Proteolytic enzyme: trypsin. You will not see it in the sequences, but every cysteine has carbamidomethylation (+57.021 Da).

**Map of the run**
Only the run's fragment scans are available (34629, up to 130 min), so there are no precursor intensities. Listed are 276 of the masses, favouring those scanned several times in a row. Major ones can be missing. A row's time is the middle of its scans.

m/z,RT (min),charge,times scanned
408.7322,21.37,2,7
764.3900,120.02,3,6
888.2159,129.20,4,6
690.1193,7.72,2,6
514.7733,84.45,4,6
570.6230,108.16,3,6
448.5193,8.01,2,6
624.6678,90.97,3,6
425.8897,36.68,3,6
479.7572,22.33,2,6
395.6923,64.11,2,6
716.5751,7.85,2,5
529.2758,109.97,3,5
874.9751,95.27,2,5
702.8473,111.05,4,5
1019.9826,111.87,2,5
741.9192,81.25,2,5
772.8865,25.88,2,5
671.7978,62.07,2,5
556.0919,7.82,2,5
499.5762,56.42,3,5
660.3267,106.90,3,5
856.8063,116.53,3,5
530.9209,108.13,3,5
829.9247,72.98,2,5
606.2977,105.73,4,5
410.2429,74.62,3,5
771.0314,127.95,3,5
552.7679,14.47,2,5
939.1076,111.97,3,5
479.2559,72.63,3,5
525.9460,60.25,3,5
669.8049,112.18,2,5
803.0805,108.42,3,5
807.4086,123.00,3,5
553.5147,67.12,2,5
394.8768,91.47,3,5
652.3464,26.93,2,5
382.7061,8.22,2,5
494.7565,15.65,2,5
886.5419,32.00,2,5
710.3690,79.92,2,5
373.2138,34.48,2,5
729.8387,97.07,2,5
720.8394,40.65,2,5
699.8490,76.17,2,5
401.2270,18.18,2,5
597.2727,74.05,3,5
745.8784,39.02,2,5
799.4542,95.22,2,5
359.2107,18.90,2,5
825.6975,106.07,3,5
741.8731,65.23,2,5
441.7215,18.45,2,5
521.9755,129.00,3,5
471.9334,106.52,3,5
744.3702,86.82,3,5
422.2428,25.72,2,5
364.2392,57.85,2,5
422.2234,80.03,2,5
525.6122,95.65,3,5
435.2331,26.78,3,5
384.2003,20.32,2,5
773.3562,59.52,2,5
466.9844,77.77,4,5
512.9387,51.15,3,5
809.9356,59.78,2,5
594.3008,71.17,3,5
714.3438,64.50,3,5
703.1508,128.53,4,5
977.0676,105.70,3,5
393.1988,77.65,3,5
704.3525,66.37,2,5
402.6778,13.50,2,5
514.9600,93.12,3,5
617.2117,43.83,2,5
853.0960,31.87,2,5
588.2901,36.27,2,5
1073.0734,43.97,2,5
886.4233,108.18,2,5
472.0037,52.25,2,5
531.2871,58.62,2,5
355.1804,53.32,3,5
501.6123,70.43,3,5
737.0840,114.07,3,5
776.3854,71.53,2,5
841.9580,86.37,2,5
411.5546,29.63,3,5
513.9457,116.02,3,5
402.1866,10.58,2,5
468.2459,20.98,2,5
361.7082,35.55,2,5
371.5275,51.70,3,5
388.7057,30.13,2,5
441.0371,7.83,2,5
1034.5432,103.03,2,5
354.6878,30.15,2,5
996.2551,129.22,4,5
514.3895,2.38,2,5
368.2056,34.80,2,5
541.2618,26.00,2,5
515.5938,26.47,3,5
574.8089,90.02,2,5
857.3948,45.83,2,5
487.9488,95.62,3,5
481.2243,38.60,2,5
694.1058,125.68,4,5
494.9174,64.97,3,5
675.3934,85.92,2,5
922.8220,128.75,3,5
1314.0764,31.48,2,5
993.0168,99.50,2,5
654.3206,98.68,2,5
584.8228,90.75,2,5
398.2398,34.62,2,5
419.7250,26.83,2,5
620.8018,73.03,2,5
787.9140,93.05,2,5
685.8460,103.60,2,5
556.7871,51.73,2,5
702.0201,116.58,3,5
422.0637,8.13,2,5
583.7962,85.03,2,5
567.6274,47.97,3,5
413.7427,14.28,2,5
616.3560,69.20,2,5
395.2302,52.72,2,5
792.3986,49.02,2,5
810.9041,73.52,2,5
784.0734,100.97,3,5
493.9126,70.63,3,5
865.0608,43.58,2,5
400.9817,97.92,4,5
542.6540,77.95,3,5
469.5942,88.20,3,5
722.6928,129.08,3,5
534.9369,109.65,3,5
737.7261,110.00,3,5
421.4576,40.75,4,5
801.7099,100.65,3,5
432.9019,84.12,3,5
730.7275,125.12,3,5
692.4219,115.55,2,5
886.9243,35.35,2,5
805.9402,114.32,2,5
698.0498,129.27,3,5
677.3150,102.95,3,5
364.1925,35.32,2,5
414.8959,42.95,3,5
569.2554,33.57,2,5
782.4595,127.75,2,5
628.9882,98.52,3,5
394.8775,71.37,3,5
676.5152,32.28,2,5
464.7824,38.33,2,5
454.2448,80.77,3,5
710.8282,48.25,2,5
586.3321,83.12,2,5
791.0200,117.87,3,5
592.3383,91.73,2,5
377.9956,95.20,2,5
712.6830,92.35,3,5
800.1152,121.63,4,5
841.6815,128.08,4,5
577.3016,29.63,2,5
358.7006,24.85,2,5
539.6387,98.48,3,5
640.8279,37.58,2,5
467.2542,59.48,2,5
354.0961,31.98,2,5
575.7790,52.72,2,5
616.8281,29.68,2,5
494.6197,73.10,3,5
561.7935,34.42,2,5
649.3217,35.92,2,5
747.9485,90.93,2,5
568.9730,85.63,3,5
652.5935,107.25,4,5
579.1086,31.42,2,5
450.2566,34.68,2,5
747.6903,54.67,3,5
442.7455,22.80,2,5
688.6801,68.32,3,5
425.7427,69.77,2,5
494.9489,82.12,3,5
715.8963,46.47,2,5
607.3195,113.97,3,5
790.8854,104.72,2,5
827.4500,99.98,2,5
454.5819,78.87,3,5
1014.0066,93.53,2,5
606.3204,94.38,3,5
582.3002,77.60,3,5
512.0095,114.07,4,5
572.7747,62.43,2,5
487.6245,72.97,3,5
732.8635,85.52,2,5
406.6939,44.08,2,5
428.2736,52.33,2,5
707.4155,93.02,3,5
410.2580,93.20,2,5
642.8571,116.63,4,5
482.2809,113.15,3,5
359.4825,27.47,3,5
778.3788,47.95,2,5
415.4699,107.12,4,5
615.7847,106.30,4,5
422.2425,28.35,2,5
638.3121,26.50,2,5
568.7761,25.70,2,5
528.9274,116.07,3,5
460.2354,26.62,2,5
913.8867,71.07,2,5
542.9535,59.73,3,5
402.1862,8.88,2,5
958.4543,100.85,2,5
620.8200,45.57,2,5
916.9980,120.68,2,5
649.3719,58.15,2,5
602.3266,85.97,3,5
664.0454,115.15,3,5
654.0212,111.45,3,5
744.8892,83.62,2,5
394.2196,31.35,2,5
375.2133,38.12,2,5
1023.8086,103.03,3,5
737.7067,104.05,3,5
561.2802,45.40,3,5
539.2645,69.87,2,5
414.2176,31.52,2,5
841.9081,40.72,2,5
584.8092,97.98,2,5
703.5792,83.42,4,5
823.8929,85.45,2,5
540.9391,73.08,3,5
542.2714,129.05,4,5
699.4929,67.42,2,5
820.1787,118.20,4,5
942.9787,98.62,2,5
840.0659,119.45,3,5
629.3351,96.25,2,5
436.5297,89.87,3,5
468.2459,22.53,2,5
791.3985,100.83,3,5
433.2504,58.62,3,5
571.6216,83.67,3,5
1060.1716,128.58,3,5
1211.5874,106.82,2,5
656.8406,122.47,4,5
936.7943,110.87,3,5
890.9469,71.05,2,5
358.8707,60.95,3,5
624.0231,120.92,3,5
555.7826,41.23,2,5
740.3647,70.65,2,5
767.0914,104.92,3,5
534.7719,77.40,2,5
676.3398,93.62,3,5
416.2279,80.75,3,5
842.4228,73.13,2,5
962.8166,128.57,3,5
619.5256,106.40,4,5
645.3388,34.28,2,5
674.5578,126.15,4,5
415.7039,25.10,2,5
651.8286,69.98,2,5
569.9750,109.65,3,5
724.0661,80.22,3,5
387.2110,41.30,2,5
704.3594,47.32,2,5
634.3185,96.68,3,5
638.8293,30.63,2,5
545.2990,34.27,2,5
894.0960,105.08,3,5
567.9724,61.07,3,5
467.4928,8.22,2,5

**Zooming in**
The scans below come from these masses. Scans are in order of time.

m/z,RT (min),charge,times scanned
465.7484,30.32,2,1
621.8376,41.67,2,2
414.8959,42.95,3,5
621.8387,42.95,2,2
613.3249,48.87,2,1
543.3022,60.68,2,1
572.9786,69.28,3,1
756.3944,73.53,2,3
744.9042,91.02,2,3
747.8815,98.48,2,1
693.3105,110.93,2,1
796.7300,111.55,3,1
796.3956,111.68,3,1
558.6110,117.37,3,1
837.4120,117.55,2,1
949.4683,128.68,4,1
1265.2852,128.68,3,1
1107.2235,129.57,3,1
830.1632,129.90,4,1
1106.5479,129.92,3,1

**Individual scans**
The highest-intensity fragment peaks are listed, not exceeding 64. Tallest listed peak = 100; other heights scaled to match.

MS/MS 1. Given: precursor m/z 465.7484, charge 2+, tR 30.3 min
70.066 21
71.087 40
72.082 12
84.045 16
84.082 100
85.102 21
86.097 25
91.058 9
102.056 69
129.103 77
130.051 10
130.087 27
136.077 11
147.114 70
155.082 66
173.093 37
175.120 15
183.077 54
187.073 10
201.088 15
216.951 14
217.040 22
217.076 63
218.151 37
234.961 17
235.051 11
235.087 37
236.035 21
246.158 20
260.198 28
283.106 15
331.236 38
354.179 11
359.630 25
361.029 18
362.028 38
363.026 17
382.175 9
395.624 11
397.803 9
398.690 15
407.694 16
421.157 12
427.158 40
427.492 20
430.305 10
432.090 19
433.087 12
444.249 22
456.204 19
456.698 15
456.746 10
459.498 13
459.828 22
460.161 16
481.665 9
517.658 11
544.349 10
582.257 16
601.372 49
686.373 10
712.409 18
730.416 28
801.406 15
Interpretation: EAEGNVALK
ID confidence: 99%
Fragment matches: imm(V) = 72.08 | imm(E-H2O) = 84.05 | imm(K-NH3) = 84.08 | imm(L/I) = 86.10 | a1 = 102.06 | y1-H2O = 129.10 | y1-NH3 = 130.09 | y1 = 147.11 | a2 = 173.09 | b2-H2O = 183.08 | b2 = 201.09 | y2 = 260.20 | y3 = 331.24 | y4 = 430.31 | prec-H2O++ = 456.75 | y5 = 544.35 | b6-H2O = 582.26 | y6 = 601.37 | y7-H2O = 712.41 | y7 = 730.42

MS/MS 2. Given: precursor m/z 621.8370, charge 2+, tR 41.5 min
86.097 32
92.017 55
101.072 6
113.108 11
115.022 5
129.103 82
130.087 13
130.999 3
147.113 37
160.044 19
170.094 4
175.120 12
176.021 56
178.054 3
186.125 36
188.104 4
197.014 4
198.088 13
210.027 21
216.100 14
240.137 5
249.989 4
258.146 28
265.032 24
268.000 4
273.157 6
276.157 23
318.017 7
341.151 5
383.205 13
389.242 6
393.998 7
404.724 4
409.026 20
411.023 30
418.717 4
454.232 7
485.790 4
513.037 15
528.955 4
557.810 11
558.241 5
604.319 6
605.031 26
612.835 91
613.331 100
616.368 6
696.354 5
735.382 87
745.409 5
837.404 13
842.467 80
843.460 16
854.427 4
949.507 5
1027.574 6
Interpretation: QSGKPENIIEK
ID confidence: 99%
Fragment matches: imm(L/I) = 86.10 | a1 = 101.07 | y1-H2O = 129.10 | y1-NH3 = 130.09 | y1 = 147.11 | int(GK) = 186.13 | a2 = 188.10 | b2-H2O = 198.09 | b2 = 216.10 | y2-H2O = 258.15 | int(SGK) = 273.16 | y2 = 276.16 | b4-H2O = 383.21 | y3 = 389.24 | b8-H2O++ = 418.72 | int(PENI) = 454.23 | y8++ = 485.79 | y10++ = 557.81 | prec-H2O++ = 612.84 | prec-NH3++ = 613.33 | y5 = 616.37 | int(PENIIE) = 696.35 | y6 = 745.41 | b8-NH3 = 837.40 | y7 = 842.47 | b8 = 854.43 | b9-H2O = 949.51 | y9 = 1027.57

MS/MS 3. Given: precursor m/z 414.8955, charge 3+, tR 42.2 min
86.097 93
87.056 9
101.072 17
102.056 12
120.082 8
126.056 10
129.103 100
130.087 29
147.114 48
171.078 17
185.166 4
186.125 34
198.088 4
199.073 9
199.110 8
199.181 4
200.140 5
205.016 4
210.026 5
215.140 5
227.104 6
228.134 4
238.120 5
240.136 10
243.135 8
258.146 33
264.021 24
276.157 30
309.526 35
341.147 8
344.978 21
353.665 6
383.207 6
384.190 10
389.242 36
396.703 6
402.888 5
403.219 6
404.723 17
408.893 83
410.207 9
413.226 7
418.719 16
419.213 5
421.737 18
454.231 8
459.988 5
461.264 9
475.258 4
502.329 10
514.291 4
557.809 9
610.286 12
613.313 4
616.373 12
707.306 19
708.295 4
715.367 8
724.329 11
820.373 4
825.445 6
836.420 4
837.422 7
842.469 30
Same neutral mass as scan 2, at another charge. Shared peaks include that scan's y1, y2, y3, y5, y7 and y10++.
Interpretation: QSGKPENIIEK
ID confidence: 99%
Fragment matches: imm(L/I) = 86.10 | imm(N) = 87.06 | a1 = 101.07 | imm(E) = 102.06 | y1-H2O = 129.10 | y1-NH3 = 130.09 | y1 = 147.11 | int(GK) = 186.13 | b2-H2O = 198.09 | b2-NH3 = 199.07 | int(PE-CO) = 199.11 | int(NI-CO) = 200.14 | int(IE-CO) = 215.14 | int(PE) = 227.10 | int(NI) = 228.13 | int(IE) = 243.14 | y2-H2O = 258.15 | y2 = 276.16 | int(PEN) = 341.15 | b4-H2O = 383.21 | b4-NH3 = 384.19 | y3 = 389.24 | prec-H2O+++ = 408.89 | y7-NH3++ = 413.23 | b8-H2O++ = 418.72 | b8-NH3++ = 419.21 | y7++ = 421.74 | int(PENI) = 454.23 | b9-H2O++ = 475.26 | y4 = 502.33 | y9++ = 514.29 | y10++ = 557.81 | b6-NH3 = 610.29 | y5 = 616.37 | b7-NH3 = 724.33 | y7-NH3 = 825.45 | b8-NH3 = 837.42 | y7 = 842.47

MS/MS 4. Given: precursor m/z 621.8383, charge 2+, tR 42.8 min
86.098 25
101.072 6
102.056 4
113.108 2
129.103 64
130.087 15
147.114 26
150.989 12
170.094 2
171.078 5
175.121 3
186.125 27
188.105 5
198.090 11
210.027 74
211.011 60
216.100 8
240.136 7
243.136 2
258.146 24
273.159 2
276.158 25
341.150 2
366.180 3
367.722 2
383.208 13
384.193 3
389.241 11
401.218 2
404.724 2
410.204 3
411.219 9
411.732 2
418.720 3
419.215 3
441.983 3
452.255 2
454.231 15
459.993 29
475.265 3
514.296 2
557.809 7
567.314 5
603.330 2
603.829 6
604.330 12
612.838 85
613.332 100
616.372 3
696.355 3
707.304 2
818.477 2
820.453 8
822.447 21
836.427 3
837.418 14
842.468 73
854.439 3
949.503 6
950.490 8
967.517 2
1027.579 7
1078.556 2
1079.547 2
Same precursor as scan 2. The peaks in common include that scan's b8, y1, y2, y3, y5, y7, y9 and y10++.
Interpretation: QSGKPENIIEK
ID confidence: 99%
Fragment matches: imm(L/I) = 86.10 | a1 = 101.07 | imm(E) = 102.06 | y1-H2O = 129.10 | y1-NH3 = 130.09 | y1 = 147.11 | int(GK) = 186.13 | a2 = 188.11 | b2-H2O = 198.09 | b2 = 216.10 | int(IE) = 243.14 | y2-H2O = 258.15 | int(SGK) = 273.16 | y2 = 276.16 | int(PEN) = 341.15 | b4-H2O = 383.21 | b4-NH3 = 384.19 | y3 = 389.24 | b4 = 401.22 | b8-H2O++ = 418.72 | b8-NH3++ = 419.22 | int(PENI) = 454.23 | b9-H2O++ = 475.27 | y9++ = 514.30 | y10++ = 557.81 | int(PENII) = 567.31 | prec-H2O++ = 612.84 | prec-NH3++ = 613.33 | y5 = 616.37 | b8-H2O = 836.43 | b8-NH3 = 837.42 | y7 = 842.47 | b8 = 854.44 | b9-H2O = 949.50 | b9-NH3 = 950.49 | b9 = 967.52 | y9 = 1027.58 | b10-H2O = 1078.56 | b10-NH3 = 1079.55

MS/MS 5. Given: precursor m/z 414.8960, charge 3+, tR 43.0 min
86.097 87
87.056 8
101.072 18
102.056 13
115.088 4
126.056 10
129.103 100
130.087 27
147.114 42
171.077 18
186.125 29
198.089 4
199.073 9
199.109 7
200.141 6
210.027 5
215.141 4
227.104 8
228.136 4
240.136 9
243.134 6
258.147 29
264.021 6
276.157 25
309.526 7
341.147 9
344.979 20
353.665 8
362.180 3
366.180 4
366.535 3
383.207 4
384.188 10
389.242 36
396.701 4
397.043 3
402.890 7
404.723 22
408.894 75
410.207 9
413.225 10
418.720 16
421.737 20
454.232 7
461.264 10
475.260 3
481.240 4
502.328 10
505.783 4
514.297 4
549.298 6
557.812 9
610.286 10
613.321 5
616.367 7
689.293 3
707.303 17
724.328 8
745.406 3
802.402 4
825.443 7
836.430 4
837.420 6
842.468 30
Same precursor as scan 3. Shared peaks include scan 3's y2, y3, y4, y5, y7, y7++, y9++ and y10++.
Interpretation: QSGKPENIIEK
ID confidence: 99%
Fragment matches: imm(L/I) = 86.10 | imm(N) = 87.06 | a1 = 101.07 | imm(E) = 102.06 | y1-H2O = 129.10 | y1-NH3 = 130.09 | y1 = 147.11 | int(GK) = 186.13 | b2-H2O = 198.09 | b2-NH3 = 199.07 | int(PE-CO) = 199.11 | int(NI-CO) = 200.14 | int(IE-CO) = 215.14 | int(PE) = 227.10 | int(NI) = 228.14 | int(IE) = 243.13 | y2-H2O = 258.15 | y2 = 276.16 | int(PEN) = 341.15 | b7-H2O++ = 362.18 | b4-H2O = 383.21 | b4-NH3 = 384.19 | y3 = 389.24 | prec-H2O+++ = 408.89 | y7-NH3++ = 413.23 | b8-H2O++ = 418.72 | y7++ = 421.74 | int(PENI) = 454.23 | b9-H2O++ = 475.26 | b5-NH3 = 481.24 | y4 = 502.33 | y9-NH3++ = 505.78 | y9++ = 514.30 | y10-NH3++ = 549.30 | y10++ = 557.81 | b6-NH3 = 610.29 | y5 = 616.37 | b7-NH3 = 724.33 | y6 = 745.41 | y7-NH3 = 825.44 | b8-H2O = 836.43 | b8-NH3 = 837.42 | y7 = 842.47

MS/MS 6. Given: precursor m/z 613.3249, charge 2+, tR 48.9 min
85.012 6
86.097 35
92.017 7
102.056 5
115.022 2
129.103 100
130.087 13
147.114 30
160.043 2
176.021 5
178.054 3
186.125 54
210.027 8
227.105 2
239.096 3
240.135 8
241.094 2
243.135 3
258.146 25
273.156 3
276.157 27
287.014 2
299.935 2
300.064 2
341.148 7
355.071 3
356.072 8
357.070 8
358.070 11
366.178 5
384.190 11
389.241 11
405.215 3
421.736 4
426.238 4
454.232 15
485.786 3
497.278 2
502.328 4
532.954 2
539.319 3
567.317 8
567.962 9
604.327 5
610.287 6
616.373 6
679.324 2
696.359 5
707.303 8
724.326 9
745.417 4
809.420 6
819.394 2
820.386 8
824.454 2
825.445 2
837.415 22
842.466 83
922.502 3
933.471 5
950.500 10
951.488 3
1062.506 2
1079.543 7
Against scan 2, this peptide measures about 17.02 Da lighter. The peaks in common include scan 2's y1, y2, y3, y5, y6, y7 and y8++. Moved by the same mass: that scan's b8 to 837.42.
Interpretation: [Gln->pyro-Glu]-QSGKPENIIEK
ID confidence: 99%
Fragment matches: imm(L/I) = 86.10 | imm(E) = 102.06 | y1-H2O = 129.10 | y1-NH3 = 130.09 | y1 = 147.11 | int(GK) = 186.13 | int(PE) = 227.11 | int(IE) = 243.14 | y2-H2O = 258.15 | int(SGK) = 273.16 | y2 = 276.16 | int(PEN) = 341.15 | b4-H2O = 366.18 | b4 = 384.19 | y3 = 389.24 | y7++ = 421.74 | int(PENI) = 454.23 | y8++ = 485.79 | y4 = 502.33 | int(PENII) = 567.32 | prec-H2O++ = 604.33 | b6 = 610.29 | y5 = 616.37 | int(PENIIE) = 696.36 | b7-NH3 = 707.30 | b7 = 724.33 | y6 = 745.42 | a8 = 809.42 | b8-NH3 = 820.39 | y7-H2O = 824.45 | y7-NH3 = 825.45 | b8 = 837.42 | y7 = 842.47 | a9 = 922.50 | b9-NH3 = 933.47 | b9 = 950.50 | b10 = 1079.54

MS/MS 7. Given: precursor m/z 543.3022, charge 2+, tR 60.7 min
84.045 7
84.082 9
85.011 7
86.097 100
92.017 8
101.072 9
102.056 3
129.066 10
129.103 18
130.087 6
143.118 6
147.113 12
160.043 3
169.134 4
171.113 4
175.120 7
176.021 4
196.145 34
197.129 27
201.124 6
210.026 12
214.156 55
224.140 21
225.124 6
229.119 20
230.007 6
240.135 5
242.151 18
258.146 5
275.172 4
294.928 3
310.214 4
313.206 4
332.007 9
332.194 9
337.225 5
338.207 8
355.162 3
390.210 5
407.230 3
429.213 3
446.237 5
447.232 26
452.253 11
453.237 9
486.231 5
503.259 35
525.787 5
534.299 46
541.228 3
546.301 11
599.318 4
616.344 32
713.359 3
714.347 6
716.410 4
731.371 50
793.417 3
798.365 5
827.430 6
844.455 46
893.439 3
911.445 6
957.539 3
Interpretation: QIIDLGNGQK
ID confidence: 99%
Fragment matches: imm(Q-NH3) = 84.05 | imm(K-NH3) = 84.08 | imm(L/I) = 86.10 | a1 = 101.07 | y1-H2O = 129.10 | y1-NH3 = 130.09 | int(LG-CO) = 143.12 | y1 = 147.11 | int(LG) = 171.11 | int(ID-CO) = 201.12 | a2 = 214.16 | b2-H2O = 224.14 | b2-NH3 = 225.12 | int(ID) = 229.12 | b2 = 242.15 | y2-NH3 = 258.15 | y2 = 275.17 | y3 = 332.19 | b3-H2O = 337.23 | b3-NH3 = 338.21 | y4-NH3 = 429.21 | y4 = 446.24 | b4-H2O = 452.25 | b4-NH3 = 453.24 | y5-NH3 = 486.23 | y5 = 503.26 | prec-H2O++ = 534.30 | y6-NH3 = 599.32 | y6 = 616.34 | y7-H2O = 713.36 | y7-NH3 = 714.35 | y7 = 731.37 | b8-H2O = 793.42 | y8-NH3 = 827.43 | y8 = 844.46 | y9 = 957.54
Likely co-fragmented peptide: EKPQEGEIVAVGSGAR (3+), giving y1 = 175.12 | y4 = 390.21 | y5 = 447.23 | y6 = 546.30 | y8 = 716.41 | b7 = 798.37 | b8 = 911.45

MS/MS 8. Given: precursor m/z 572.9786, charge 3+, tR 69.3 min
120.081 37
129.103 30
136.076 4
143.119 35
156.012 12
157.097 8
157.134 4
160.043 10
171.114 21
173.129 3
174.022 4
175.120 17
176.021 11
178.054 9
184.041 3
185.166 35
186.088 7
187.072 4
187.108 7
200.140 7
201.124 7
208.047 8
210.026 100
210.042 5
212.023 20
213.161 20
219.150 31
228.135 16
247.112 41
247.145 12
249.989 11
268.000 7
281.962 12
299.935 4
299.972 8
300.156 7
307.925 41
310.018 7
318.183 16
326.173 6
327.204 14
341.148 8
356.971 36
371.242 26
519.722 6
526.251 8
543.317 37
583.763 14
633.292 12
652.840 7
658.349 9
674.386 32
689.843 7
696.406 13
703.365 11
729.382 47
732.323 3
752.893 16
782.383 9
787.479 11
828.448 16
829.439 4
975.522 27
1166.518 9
Interpretation: VIVTSGPTHEPIDPVR
ID confidence: 90%
Fragment matches: y1 = 175.12 | a2 = 185.17 | b2 = 213.16 | y3 = 371.24 | y12++ = 652.84 | y6 = 696.41 | y13++ = 703.37 | y14++ = 752.89
Likely co-fragmented peptide: AVFVADPVEAK (2+), giving b2 = 171.11 | b3 = 318.18 | y5 = 543.32 | y7 = 729.38 | y8 = 828.45 | y9 = 975.52

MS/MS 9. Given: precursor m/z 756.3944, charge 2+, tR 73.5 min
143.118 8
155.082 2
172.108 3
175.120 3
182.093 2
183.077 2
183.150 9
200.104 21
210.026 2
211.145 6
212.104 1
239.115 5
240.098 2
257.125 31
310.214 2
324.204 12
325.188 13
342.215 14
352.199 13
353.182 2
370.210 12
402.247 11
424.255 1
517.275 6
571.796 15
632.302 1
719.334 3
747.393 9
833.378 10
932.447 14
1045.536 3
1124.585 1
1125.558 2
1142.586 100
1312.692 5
Interpretation: QAGIPIVNSDDGAVR
ID confidence: 99%
Fragment matches: a2 = 172.11 | y1 = 175.12 | b2-H2O = 182.09 | b2-NH3 = 183.08 | int(IP-CO) = 183.15 | b2 = 200.10 | int(IP) = 211.15 | b3-H2O = 239.12 | b3-NH3 = 240.10 | b3 = 257.13 | int(PIV) = 310.21 | a4 = 342.22 | b4-H2O = 352.20 | b4-NH3 = 353.18 | b4 = 370.21 | y4 = 402.25 | int(PIVN) = 424.26 | y5 = 517.28 | y11++ = 571.80 | y6 = 632.30 | y7 = 719.33 | prec-H2O++ = 747.39 | y8 = 833.38 | y9 = 932.45 | y10 = 1045.54 | y11-NH3 = 1125.56 | y11 = 1142.59 | y13 = 1312.69

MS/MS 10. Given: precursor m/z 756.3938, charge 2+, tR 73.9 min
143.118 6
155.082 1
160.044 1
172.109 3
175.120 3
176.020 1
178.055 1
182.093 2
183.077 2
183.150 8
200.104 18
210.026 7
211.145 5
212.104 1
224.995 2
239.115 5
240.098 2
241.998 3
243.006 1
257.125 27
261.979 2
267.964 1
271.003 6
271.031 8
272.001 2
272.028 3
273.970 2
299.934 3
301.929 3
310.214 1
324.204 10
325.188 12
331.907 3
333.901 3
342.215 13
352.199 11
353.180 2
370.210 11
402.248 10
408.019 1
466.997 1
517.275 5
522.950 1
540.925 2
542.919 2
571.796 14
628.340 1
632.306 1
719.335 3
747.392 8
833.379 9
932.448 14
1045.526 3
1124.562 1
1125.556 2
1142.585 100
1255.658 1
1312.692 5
Same precursor as scan 9 and at about the same time. The peaks in common include scan 9's y6, y7, y8, y9, y10, y11, y11++ and y13.
Interpretation: QAGIPIVNSDDGAVR
ID confidence: 99%
Fragment matches: a2 = 172.11 | y1 = 175.12 | b2-H2O = 182.09 | b2-NH3 = 183.08 | int(IP-CO) = 183.15 | b2 = 200.10 | int(IP) = 211.15 | b3-H2O = 239.12 | b3-NH3 = 240.10 | b3 = 257.13 | int(PIV) = 310.21 | a4 = 342.22 | b4-H2O = 352.20 | b4-NH3 = 353.18 | b4 = 370.21 | y4 = 402.25 | y5 = 517.28 | y11++ = 571.80 | y12++ = 628.34 | y6 = 632.31 | y7 = 719.34 | prec-H2O++ = 747.39 | y8 = 833.38 | y9 = 932.45 | y10 = 1045.53 | y11-NH3 = 1125.56 | y11 = 1142.59 | y12 = 1255.66 | y13 = 1312.69

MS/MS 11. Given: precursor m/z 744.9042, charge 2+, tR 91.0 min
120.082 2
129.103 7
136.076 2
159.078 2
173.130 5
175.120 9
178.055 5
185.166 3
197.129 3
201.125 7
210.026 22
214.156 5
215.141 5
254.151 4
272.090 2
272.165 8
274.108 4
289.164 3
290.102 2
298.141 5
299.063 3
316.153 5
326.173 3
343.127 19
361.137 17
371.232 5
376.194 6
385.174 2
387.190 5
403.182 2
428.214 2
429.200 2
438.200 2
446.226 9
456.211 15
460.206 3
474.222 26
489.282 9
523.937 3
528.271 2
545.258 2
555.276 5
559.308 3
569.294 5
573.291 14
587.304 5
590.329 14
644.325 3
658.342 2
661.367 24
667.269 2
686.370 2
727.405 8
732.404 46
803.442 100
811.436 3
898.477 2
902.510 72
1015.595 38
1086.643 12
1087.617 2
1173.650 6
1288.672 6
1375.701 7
Interpretation: ISDSALVAAATLSNR
ID confidence: 99%
Fragment matches: int(SA) = 159.08 | a2 = 173.13 | y1 = 175.12 | int(TL-H2O) = 197.13 | b2 = 201.13 | int(TL) = 215.14 | int(SDS-H2O) = 272.09 | y2 = 289.16 | int(SDS) = 290.10 | b3-H2O = 298.14 | b3 = 316.15 | int(SDSA) = 361.14 | int(SALV) = 371.23 | y3 = 376.19 | b4-H2O = 385.17 | int(DSAL) = 387.19 | b4 = 403.18 | a5 = 446.23 | b5-H2O = 456.21 | b5 = 474.22 | y4 = 489.28 | a6 = 559.31 | b6-H2O = 569.29 | b6 = 587.30 | y5 = 590.33 | y6 = 661.37 | b7 = 686.37 | y7 = 732.40 | y8 = 803.44 | y9 = 902.51 | y10 = 1015.60 | y11 = 1086.64 | y12 = 1173.65 | y13 = 1288.67

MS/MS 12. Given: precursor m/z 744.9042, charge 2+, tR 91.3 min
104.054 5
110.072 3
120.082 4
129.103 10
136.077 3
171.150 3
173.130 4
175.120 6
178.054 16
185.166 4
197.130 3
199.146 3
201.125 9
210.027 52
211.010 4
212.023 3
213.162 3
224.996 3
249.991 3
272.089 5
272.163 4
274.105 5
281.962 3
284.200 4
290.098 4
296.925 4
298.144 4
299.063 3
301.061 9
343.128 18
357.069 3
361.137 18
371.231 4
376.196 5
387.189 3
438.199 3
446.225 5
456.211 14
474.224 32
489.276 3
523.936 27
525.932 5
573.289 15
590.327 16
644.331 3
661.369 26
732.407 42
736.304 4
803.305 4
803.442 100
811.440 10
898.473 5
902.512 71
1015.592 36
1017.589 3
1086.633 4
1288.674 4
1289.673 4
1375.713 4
The same precursor as scan 11 and at about the same time. Shared peaks include that scan's y5, y6, y7, y8, y9, y10, y11 and y13.
Interpretation: ISDSALVAAATLSNR
ID confidence: 99%
Fragment matches: a2 = 173.13 | y1 = 175.12 | int(LV-CO) = 185.17 | b2 = 201.13 | int(LV) = 213.16 | int(SDS-H2O) = 272.09 | int(SAL) = 272.16 | int(DSA) = 274.11 | int(ALV) = 284.20 | int(SDS) = 290.10 | b3-H2O = 298.14 | int(SDSA) = 361.14 | int(SALV) = 371.23 | y3 = 376.20 | int(DSAL) = 387.19 | a5 = 446.23 | b5-H2O = 456.21 | b5 = 474.22 | y4 = 489.28 | y5-NH3 = 573.29 | y5 = 590.33 | y6-NH3 = 644.33 | y6 = 661.37 | y7 = 732.41 | y8 = 803.44 | y9 = 902.51 | y10 = 1015.59 | y11 = 1086.63 | y13 = 1288.67 | y13 M+1 = 1289.67 | y14 = 1375.71

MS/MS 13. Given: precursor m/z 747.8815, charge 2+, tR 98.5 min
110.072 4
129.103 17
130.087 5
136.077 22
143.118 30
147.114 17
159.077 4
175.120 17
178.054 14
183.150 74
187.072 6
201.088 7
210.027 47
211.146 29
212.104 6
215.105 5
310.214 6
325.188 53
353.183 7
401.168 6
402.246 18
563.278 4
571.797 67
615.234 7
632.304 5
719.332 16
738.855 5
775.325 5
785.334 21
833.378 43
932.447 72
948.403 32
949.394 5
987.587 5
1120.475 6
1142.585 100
Compared with scan 10, this peptide measures about 17.02 Da lighter. Recurring here: scan 10's y1, y4, y6, y7, y8, y9, y11 and y11++. Shifted by that mass: scan 10's b4 to 353.18.
Interpretation: [Gln->pyro-Glu]-QAGIPIVNSDDGAVR
ID confidence: 99%
Fragment matches: y1 = 175.12 | int(IP-CO) = 183.15 | int(IP) = 211.15 | a3 = 212.10 | int(PIV) = 310.21 | a4 = 325.19 | b4 = 353.18 | y4 = 402.25 | y11-NH3++ = 563.28 | y11++ = 571.80 | y6 = 632.30 | y7 = 719.33 | y8 = 833.38 | y9 = 932.45 | y11 = 1142.59

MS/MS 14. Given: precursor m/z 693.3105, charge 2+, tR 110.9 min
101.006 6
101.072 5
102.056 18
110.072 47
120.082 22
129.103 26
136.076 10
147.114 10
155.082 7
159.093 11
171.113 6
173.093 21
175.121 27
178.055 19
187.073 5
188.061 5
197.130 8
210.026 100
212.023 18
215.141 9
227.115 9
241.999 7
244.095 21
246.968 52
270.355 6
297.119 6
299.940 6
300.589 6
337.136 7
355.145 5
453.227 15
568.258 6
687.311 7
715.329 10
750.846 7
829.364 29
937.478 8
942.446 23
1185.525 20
Interpretation: EAGGELNFDFMR
ID confidence: 99%
Fragment matches: a1 = 102.06 | imm(F) = 120.08 | a2 = 173.09 | y1 = 175.12 | b4-H2O = 297.12 | y3 = 453.23 | y4 = 568.26 | y5 = 715.33 | y6 = 829.36 | y7 = 942.45 | y10 = 1185.53

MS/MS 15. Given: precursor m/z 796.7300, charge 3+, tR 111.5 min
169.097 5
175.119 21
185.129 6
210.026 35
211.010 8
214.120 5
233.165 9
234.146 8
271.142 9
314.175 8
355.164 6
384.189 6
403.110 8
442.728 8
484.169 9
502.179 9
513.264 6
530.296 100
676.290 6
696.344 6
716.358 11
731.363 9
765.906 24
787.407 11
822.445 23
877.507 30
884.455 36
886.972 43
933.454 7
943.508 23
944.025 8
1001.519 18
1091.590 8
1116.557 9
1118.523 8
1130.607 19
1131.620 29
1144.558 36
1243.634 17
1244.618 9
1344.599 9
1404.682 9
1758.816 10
Interpretation: VGDDDIEIVYRDLPAADPAQSK picked at isotope +1
ID confidence: 90%
Fragment matches: int(PA) = 169.10 | y2 = 234.15 | int(PAAD) = 355.16 | int(PAQS) = 384.19 | int(GDDD) = 403.11 | y9++ = 442.73 | b5-H2O = 484.17 | b5 = 502.18 | y5-NH3 = 513.26 | y5 = 530.30 | y7 = 716.36 | y14++ = 765.91 | y8 = 787.41 | y15++ = 822.45 | y9 = 884.46 | y16++ = 886.97 | y17++ = 943.51 | y21++ = 1144.56

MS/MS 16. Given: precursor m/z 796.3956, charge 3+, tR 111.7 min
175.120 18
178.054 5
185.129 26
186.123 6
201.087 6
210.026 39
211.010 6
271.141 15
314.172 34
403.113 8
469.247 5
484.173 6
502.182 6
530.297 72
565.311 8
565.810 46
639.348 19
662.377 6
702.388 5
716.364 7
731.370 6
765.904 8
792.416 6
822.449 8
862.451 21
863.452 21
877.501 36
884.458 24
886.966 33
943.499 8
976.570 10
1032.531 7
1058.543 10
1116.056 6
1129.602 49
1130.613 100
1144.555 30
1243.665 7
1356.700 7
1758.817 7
Interpretation: VGDDDIEIVYRDLPAADPAQSK
ID confidence: 90%
Fragment matches: int(GDDD) = 403.11 | b5-H2O = 484.17 | b5 = 502.18 | y5 = 530.30 | y7 = 716.36 | y14++ = 765.90 | y15++ = 822.45 | y9 = 884.46 | y16++ = 886.97 | y17++ = 943.50 | y19++ = 1058.54 | y20++ = 1116.06 | y21++ = 1144.56

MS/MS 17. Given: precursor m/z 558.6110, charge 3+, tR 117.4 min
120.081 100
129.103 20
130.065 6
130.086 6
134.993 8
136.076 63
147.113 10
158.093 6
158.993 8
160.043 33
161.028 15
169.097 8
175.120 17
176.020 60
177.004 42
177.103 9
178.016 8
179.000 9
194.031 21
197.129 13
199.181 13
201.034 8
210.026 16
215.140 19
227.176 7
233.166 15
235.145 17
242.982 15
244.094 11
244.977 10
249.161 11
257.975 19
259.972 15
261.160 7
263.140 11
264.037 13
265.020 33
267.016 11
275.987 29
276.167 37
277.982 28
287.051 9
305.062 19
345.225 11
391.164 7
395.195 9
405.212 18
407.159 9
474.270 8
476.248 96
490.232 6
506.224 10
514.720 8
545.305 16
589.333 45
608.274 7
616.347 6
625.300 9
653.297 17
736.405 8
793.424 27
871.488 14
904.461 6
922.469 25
Interpretation: VYDQFVEGFIAETR
ID confidence: 99%
Fragment matches: imm(F) = 120.08 | imm(Y) = 136.08 | y1-NH3 = 158.09 | y1 = 175.12 | int(FI-CO) = 233.17 | a2 = 235.15 | int(DQ) = 244.09 | int(FI) = 261.16 | b2 = 263.14 | y2 = 276.17 | int(DQF) = 391.16 | y3 = 405.21 | int(YDQ) = 407.16 | y4 = 476.25 | int(DQFV) = 490.23 | b4 = 506.22 | y5 = 589.33 | a5 = 625.30 | b5 = 653.30 | y6 = 736.41 | y7 = 793.42 | y8-H2O = 904.46 | y8 = 922.47

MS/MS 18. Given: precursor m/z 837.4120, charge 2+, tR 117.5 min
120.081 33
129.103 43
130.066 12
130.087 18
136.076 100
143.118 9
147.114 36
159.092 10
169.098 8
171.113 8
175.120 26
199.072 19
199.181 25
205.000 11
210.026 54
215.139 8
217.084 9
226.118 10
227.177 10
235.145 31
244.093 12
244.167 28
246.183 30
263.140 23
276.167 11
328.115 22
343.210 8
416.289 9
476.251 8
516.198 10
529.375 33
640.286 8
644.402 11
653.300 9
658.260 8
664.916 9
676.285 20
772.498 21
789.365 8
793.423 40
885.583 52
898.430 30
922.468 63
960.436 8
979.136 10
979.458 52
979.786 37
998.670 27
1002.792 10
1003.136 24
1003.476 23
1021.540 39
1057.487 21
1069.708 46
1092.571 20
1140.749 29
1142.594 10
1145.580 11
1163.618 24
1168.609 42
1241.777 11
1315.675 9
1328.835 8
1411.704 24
Same neutral mass as scan 17, at another charge and at about the same time. The peaks in common include that scan's b2, b5, y1, y2, y4, y7 and y8.
Interpretation: VYDQFVEGFIAETR
ID confidence: 99%
Fragment matches: imm(F) = 120.08 | imm(Y) = 136.08 | y1 = 175.12 | a2 = 235.15 | b2 = 263.14 | y2 = 276.17 | y4 = 476.25 | b5 = 653.30 | y7 = 793.42 | y8 = 922.47 | y9 = 1021.54 | y10 = 1168.61 | y12 = 1411.70
Likely co-fragmented peptide: DTESTAAILKDIGLVK (2+), giving y1 = 147.11 | b2 = 217.08 | y2 = 246.18 | y4 = 416.29 | y5 = 529.38 | y6 = 644.40 | b7 = 676.29 | y7 = 772.50 | b8 = 789.37 | y8 = 885.58 | y9 = 998.67 | y10 = 1069.71 | y11 = 1140.75 | b11 = 1145.58 | b13 = 1315.68

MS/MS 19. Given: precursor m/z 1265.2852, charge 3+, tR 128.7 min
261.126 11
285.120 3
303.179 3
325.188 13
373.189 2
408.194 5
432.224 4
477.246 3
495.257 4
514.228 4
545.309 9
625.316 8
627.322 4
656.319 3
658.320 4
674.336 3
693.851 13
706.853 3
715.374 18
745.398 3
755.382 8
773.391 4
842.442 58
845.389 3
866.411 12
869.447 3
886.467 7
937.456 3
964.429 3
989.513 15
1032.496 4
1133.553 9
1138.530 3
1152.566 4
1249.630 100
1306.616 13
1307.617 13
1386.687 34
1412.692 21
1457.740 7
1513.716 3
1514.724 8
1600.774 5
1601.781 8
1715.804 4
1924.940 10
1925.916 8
Interpretation: EAMLQTVLGGYGTIGNDFPINSTYPYFPAEIEQR picked at isotope +2
ID confidence: 75%
Other candidates: EAMLQTVLGGYGTIGNDFPIN[Deamidated]STYPYFPAEIEQR picked at isotope +1 (15%)
Fragment matches under the best match: int(YP) = 261.13 | y2 = 303.18 | int(PIN) = 325.19 | y6++ = 373.19 | int(PYF) = 408.19 | y3 = 432.22 | y8++ = 495.26 | y4 = 545.31 | y10++ = 625.32 | b6-H2O = 656.32 | y5 = 674.34 | y11++ = 706.85 | y6 = 745.40 | b7-H2O = 755.38 | b7 = 773.39 | y7 = 842.44 | b8-NH3 = 869.45 | b8 = 886.47 | y8 = 989.51 | y9 = 1152.57 | y10 = 1249.63 | y23-NH3++ = 1306.62 | y11 = 1412.69 | y12 = 1513.72 | y12 M+1 = 1514.72 | y13 = 1600.77 | y29-NH3++ = 1601.78 | y16 = 1924.94

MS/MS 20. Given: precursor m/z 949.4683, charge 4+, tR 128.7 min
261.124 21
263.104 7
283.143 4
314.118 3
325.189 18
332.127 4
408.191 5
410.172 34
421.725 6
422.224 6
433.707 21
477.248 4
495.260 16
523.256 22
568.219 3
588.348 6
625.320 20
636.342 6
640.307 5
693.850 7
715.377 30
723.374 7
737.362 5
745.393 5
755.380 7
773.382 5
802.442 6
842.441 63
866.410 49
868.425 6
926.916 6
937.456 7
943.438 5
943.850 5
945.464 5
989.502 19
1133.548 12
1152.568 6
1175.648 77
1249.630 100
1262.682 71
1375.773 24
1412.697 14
Interpretation: EAMLQTVLGGYGTIGNDFPINSTYPYFPAEIEQR picked at isotope +3
ID confidence: 55%
Fragment matches: b3-H2O = 314.12 | int(PIN) = 325.19 | b3 = 332.13 | int(PYF) = 408.19 | y7++ = 421.73 | y7++ M+1 = 422.22 | y8++ = 495.26 | y10++ = 625.32 | y6 = 745.39 | b7-H2O = 755.38 | b7 = 773.38 | y7 = 842.44 | y8 = 989.50 | y9 = 1152.57 | y10 = 1249.63 | y11 = 1412.70

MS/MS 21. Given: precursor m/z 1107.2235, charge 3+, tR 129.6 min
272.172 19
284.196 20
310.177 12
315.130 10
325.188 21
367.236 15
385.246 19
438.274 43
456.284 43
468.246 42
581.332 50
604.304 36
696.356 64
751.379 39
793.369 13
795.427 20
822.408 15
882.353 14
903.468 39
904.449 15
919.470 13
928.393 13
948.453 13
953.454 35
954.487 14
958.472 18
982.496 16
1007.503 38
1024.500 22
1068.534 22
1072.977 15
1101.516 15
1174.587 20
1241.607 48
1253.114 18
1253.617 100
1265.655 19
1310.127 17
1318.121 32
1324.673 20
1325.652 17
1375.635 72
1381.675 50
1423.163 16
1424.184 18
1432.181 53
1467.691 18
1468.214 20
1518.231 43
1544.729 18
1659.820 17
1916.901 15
Interpretation: GLLTALDEGTAN[Deamidated]FVKENYGAGQSWVDLGTYK picked at isotope +1
ID confidence: 55%
Other candidates: GLLTALDEGTANFVKEN[Deamidated]YGAGQSWVDLGTYK picked at isotope +1 (35%)
Fragment matches under the best match: b3 = 284.20 | y2 = 310.18 | b4-H2O = 367.24 | b4 = 385.25 | b5-H2O = 438.27 | b5 = 456.28 | y4 = 468.25 | y5 = 581.33 | y6 = 696.36 | y7 = 795.43 | b16-NH3++ = 822.41 | y17++ = 958.47 | b20-H2O++ = 1024.50 | y9 = 1068.53 | y11 = 1253.62 | y24++ = 1318.12 | y12 = 1324.67 | y25++ = 1375.64 | y13 = 1381.68 | y26-H2O++ = 1423.16 | y26++ = 1432.18 | y27++ = 1467.69 | y28++ = 1518.23 | y14 = 1544.73 | prec++ = 1659.82

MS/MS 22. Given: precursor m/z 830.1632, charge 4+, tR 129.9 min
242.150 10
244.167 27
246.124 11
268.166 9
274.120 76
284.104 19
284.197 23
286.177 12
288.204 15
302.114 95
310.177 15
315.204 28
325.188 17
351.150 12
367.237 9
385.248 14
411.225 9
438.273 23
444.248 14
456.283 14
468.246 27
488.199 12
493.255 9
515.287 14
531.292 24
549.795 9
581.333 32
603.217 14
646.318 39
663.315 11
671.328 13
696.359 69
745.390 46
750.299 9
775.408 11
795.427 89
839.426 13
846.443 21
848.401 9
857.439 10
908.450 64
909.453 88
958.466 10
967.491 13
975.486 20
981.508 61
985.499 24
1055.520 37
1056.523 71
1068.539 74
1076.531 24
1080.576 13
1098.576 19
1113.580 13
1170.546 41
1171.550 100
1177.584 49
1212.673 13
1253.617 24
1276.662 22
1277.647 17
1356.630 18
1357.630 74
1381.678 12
Interpretation: GLLTALDEGTANFVKENYGAGQSWVDLGTYK
ID confidence: 90%
Fragment matches: int(LTA-H2O) = 268.17 | b3 = 284.20 | int(LTA) = 286.18 | y2 = 310.18 | b4-H2O = 367.24 | b4 = 385.25 | y3 = 411.23 | b5-H2O = 438.27 | b5 = 456.28 | y4 = 468.25 | y5 = 581.33 | y6 = 696.36 | y7 = 795.43 | y17++ = 958.47 | y8 = 981.51 | y9 = 1068.54 | y11 = 1253.62 | y13 = 1381.68
Likely co-fragmented peptide: DWWDFYVDNEIR (2+), giving y2 = 288.20 | b2 = 302.11 | y4 = 531.29 | y5 = 646.32 | y6 = 745.39 | y7 = 908.45 | y8 = 1055.52 | y9 = 1170.55 | y10 = 1356.63

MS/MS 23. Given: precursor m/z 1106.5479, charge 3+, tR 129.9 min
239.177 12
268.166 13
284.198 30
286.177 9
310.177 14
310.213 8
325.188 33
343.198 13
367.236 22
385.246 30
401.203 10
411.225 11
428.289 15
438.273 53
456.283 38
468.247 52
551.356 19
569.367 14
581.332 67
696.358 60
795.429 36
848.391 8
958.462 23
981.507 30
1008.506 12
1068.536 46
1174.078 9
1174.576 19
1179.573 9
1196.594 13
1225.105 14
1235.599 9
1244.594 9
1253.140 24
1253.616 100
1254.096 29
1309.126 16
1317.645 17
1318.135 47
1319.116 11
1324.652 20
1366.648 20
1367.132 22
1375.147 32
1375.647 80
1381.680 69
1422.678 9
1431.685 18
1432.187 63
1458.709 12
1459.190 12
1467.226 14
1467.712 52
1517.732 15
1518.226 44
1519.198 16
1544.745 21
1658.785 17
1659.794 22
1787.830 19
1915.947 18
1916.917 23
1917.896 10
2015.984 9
The same neutral mass as scan 22, at another charge and at about the same time. Shared peaks include that scan's y5, y6, y7, y8, y9, y11, y13 and y17++.
Interpretation: GLLTALDEGTANFVKENYGAGQSWVDLGTYK
ID confidence: 99%
Fragment matches: int(LTA-H2O) = 268.17 | b3 = 284.20 | int(LTA) = 286.18 | y2 = 310.18 | b4-H2O = 367.24 | b4 = 385.25 | int(TALD) = 401.20 | y3 = 411.23 | a5 = 428.29 | b5-H2O = 438.27 | b5 = 456.28 | y4 = 468.25 | b6-H2O = 551.36 | b6 = 569.37 | y5 = 581.33 | y6 = 696.36 | y7 = 795.43 | y17++ = 958.46 | y8 = 981.51 | y9 = 1068.54 | y21++ = 1174.08 | y21++ M+1 = 1174.58 | y10-NH3 = 1179.57 | y10 = 1196.59 | y11-H2O = 1235.60 | y23-NH3++ = 1244.59 | y11 = 1253.62 | y24-NH3++ = 1309.13 | y12 = 1324.65 | y25++ = 1375.15 | y25++ M+1 = 1375.65 | y13 = 1381.68 | y26-H2O++ = 1422.68 | y26++ = 1431.69 | y28++ = 1517.73 | y28++ M+1 = 1518.23 | y14 = 1544.75 | y15 = 1658.79 | y15 M+1 = 1659.79 | y16 = 1787.83

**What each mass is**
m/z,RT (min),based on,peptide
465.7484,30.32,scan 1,EAEGNVALK
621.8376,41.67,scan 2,QSGKPENIIEK
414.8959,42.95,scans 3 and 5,QSGKPENIIEK
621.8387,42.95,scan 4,QSGKPENIIEK
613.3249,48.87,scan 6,[Gln->pyro-Glu]-QSGKPENIIEK
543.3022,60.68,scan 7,QIIDLGNGQK
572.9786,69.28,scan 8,VIVTSGPTHEPIDPVR
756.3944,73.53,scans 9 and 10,QAGIPIVNSDDGAVR
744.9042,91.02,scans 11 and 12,ISDSALVAAATLSNR
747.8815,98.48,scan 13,[Gln->pyro-Glu]-QAGIPIVNSDDGAVR
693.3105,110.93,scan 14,EAGGELNFDFMR
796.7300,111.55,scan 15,VGDDDIEIVYRDLPAADPAQSK picked at isotope +1
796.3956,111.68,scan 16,VGDDDIEIVYRDLPAADPAQSK
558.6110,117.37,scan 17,VYDQFVEGFIAETR
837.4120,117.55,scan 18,VYDQFVEGFIAETR
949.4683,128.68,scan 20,EAMLQTVLGGYGTIGNDFPINSTYPYFPAEIEQR picked at isotope +3 (uncertain)
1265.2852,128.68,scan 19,EAMLQTVLGGYGTIGNDFPINSTYPYFPAEIEQR picked at isotope +2 (uncertain)
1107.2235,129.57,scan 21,GLLTALDEGTAN[Deamidated]FVKENYGAGQSWVDLGTYK picked at isotope +1 (uncertain)
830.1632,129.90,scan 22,GLLTALDEGTANFVKENYGAGQSWVDLGTYK
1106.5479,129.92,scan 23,GLLTALDEGTANFVKENYGAGQSWVDLGTYK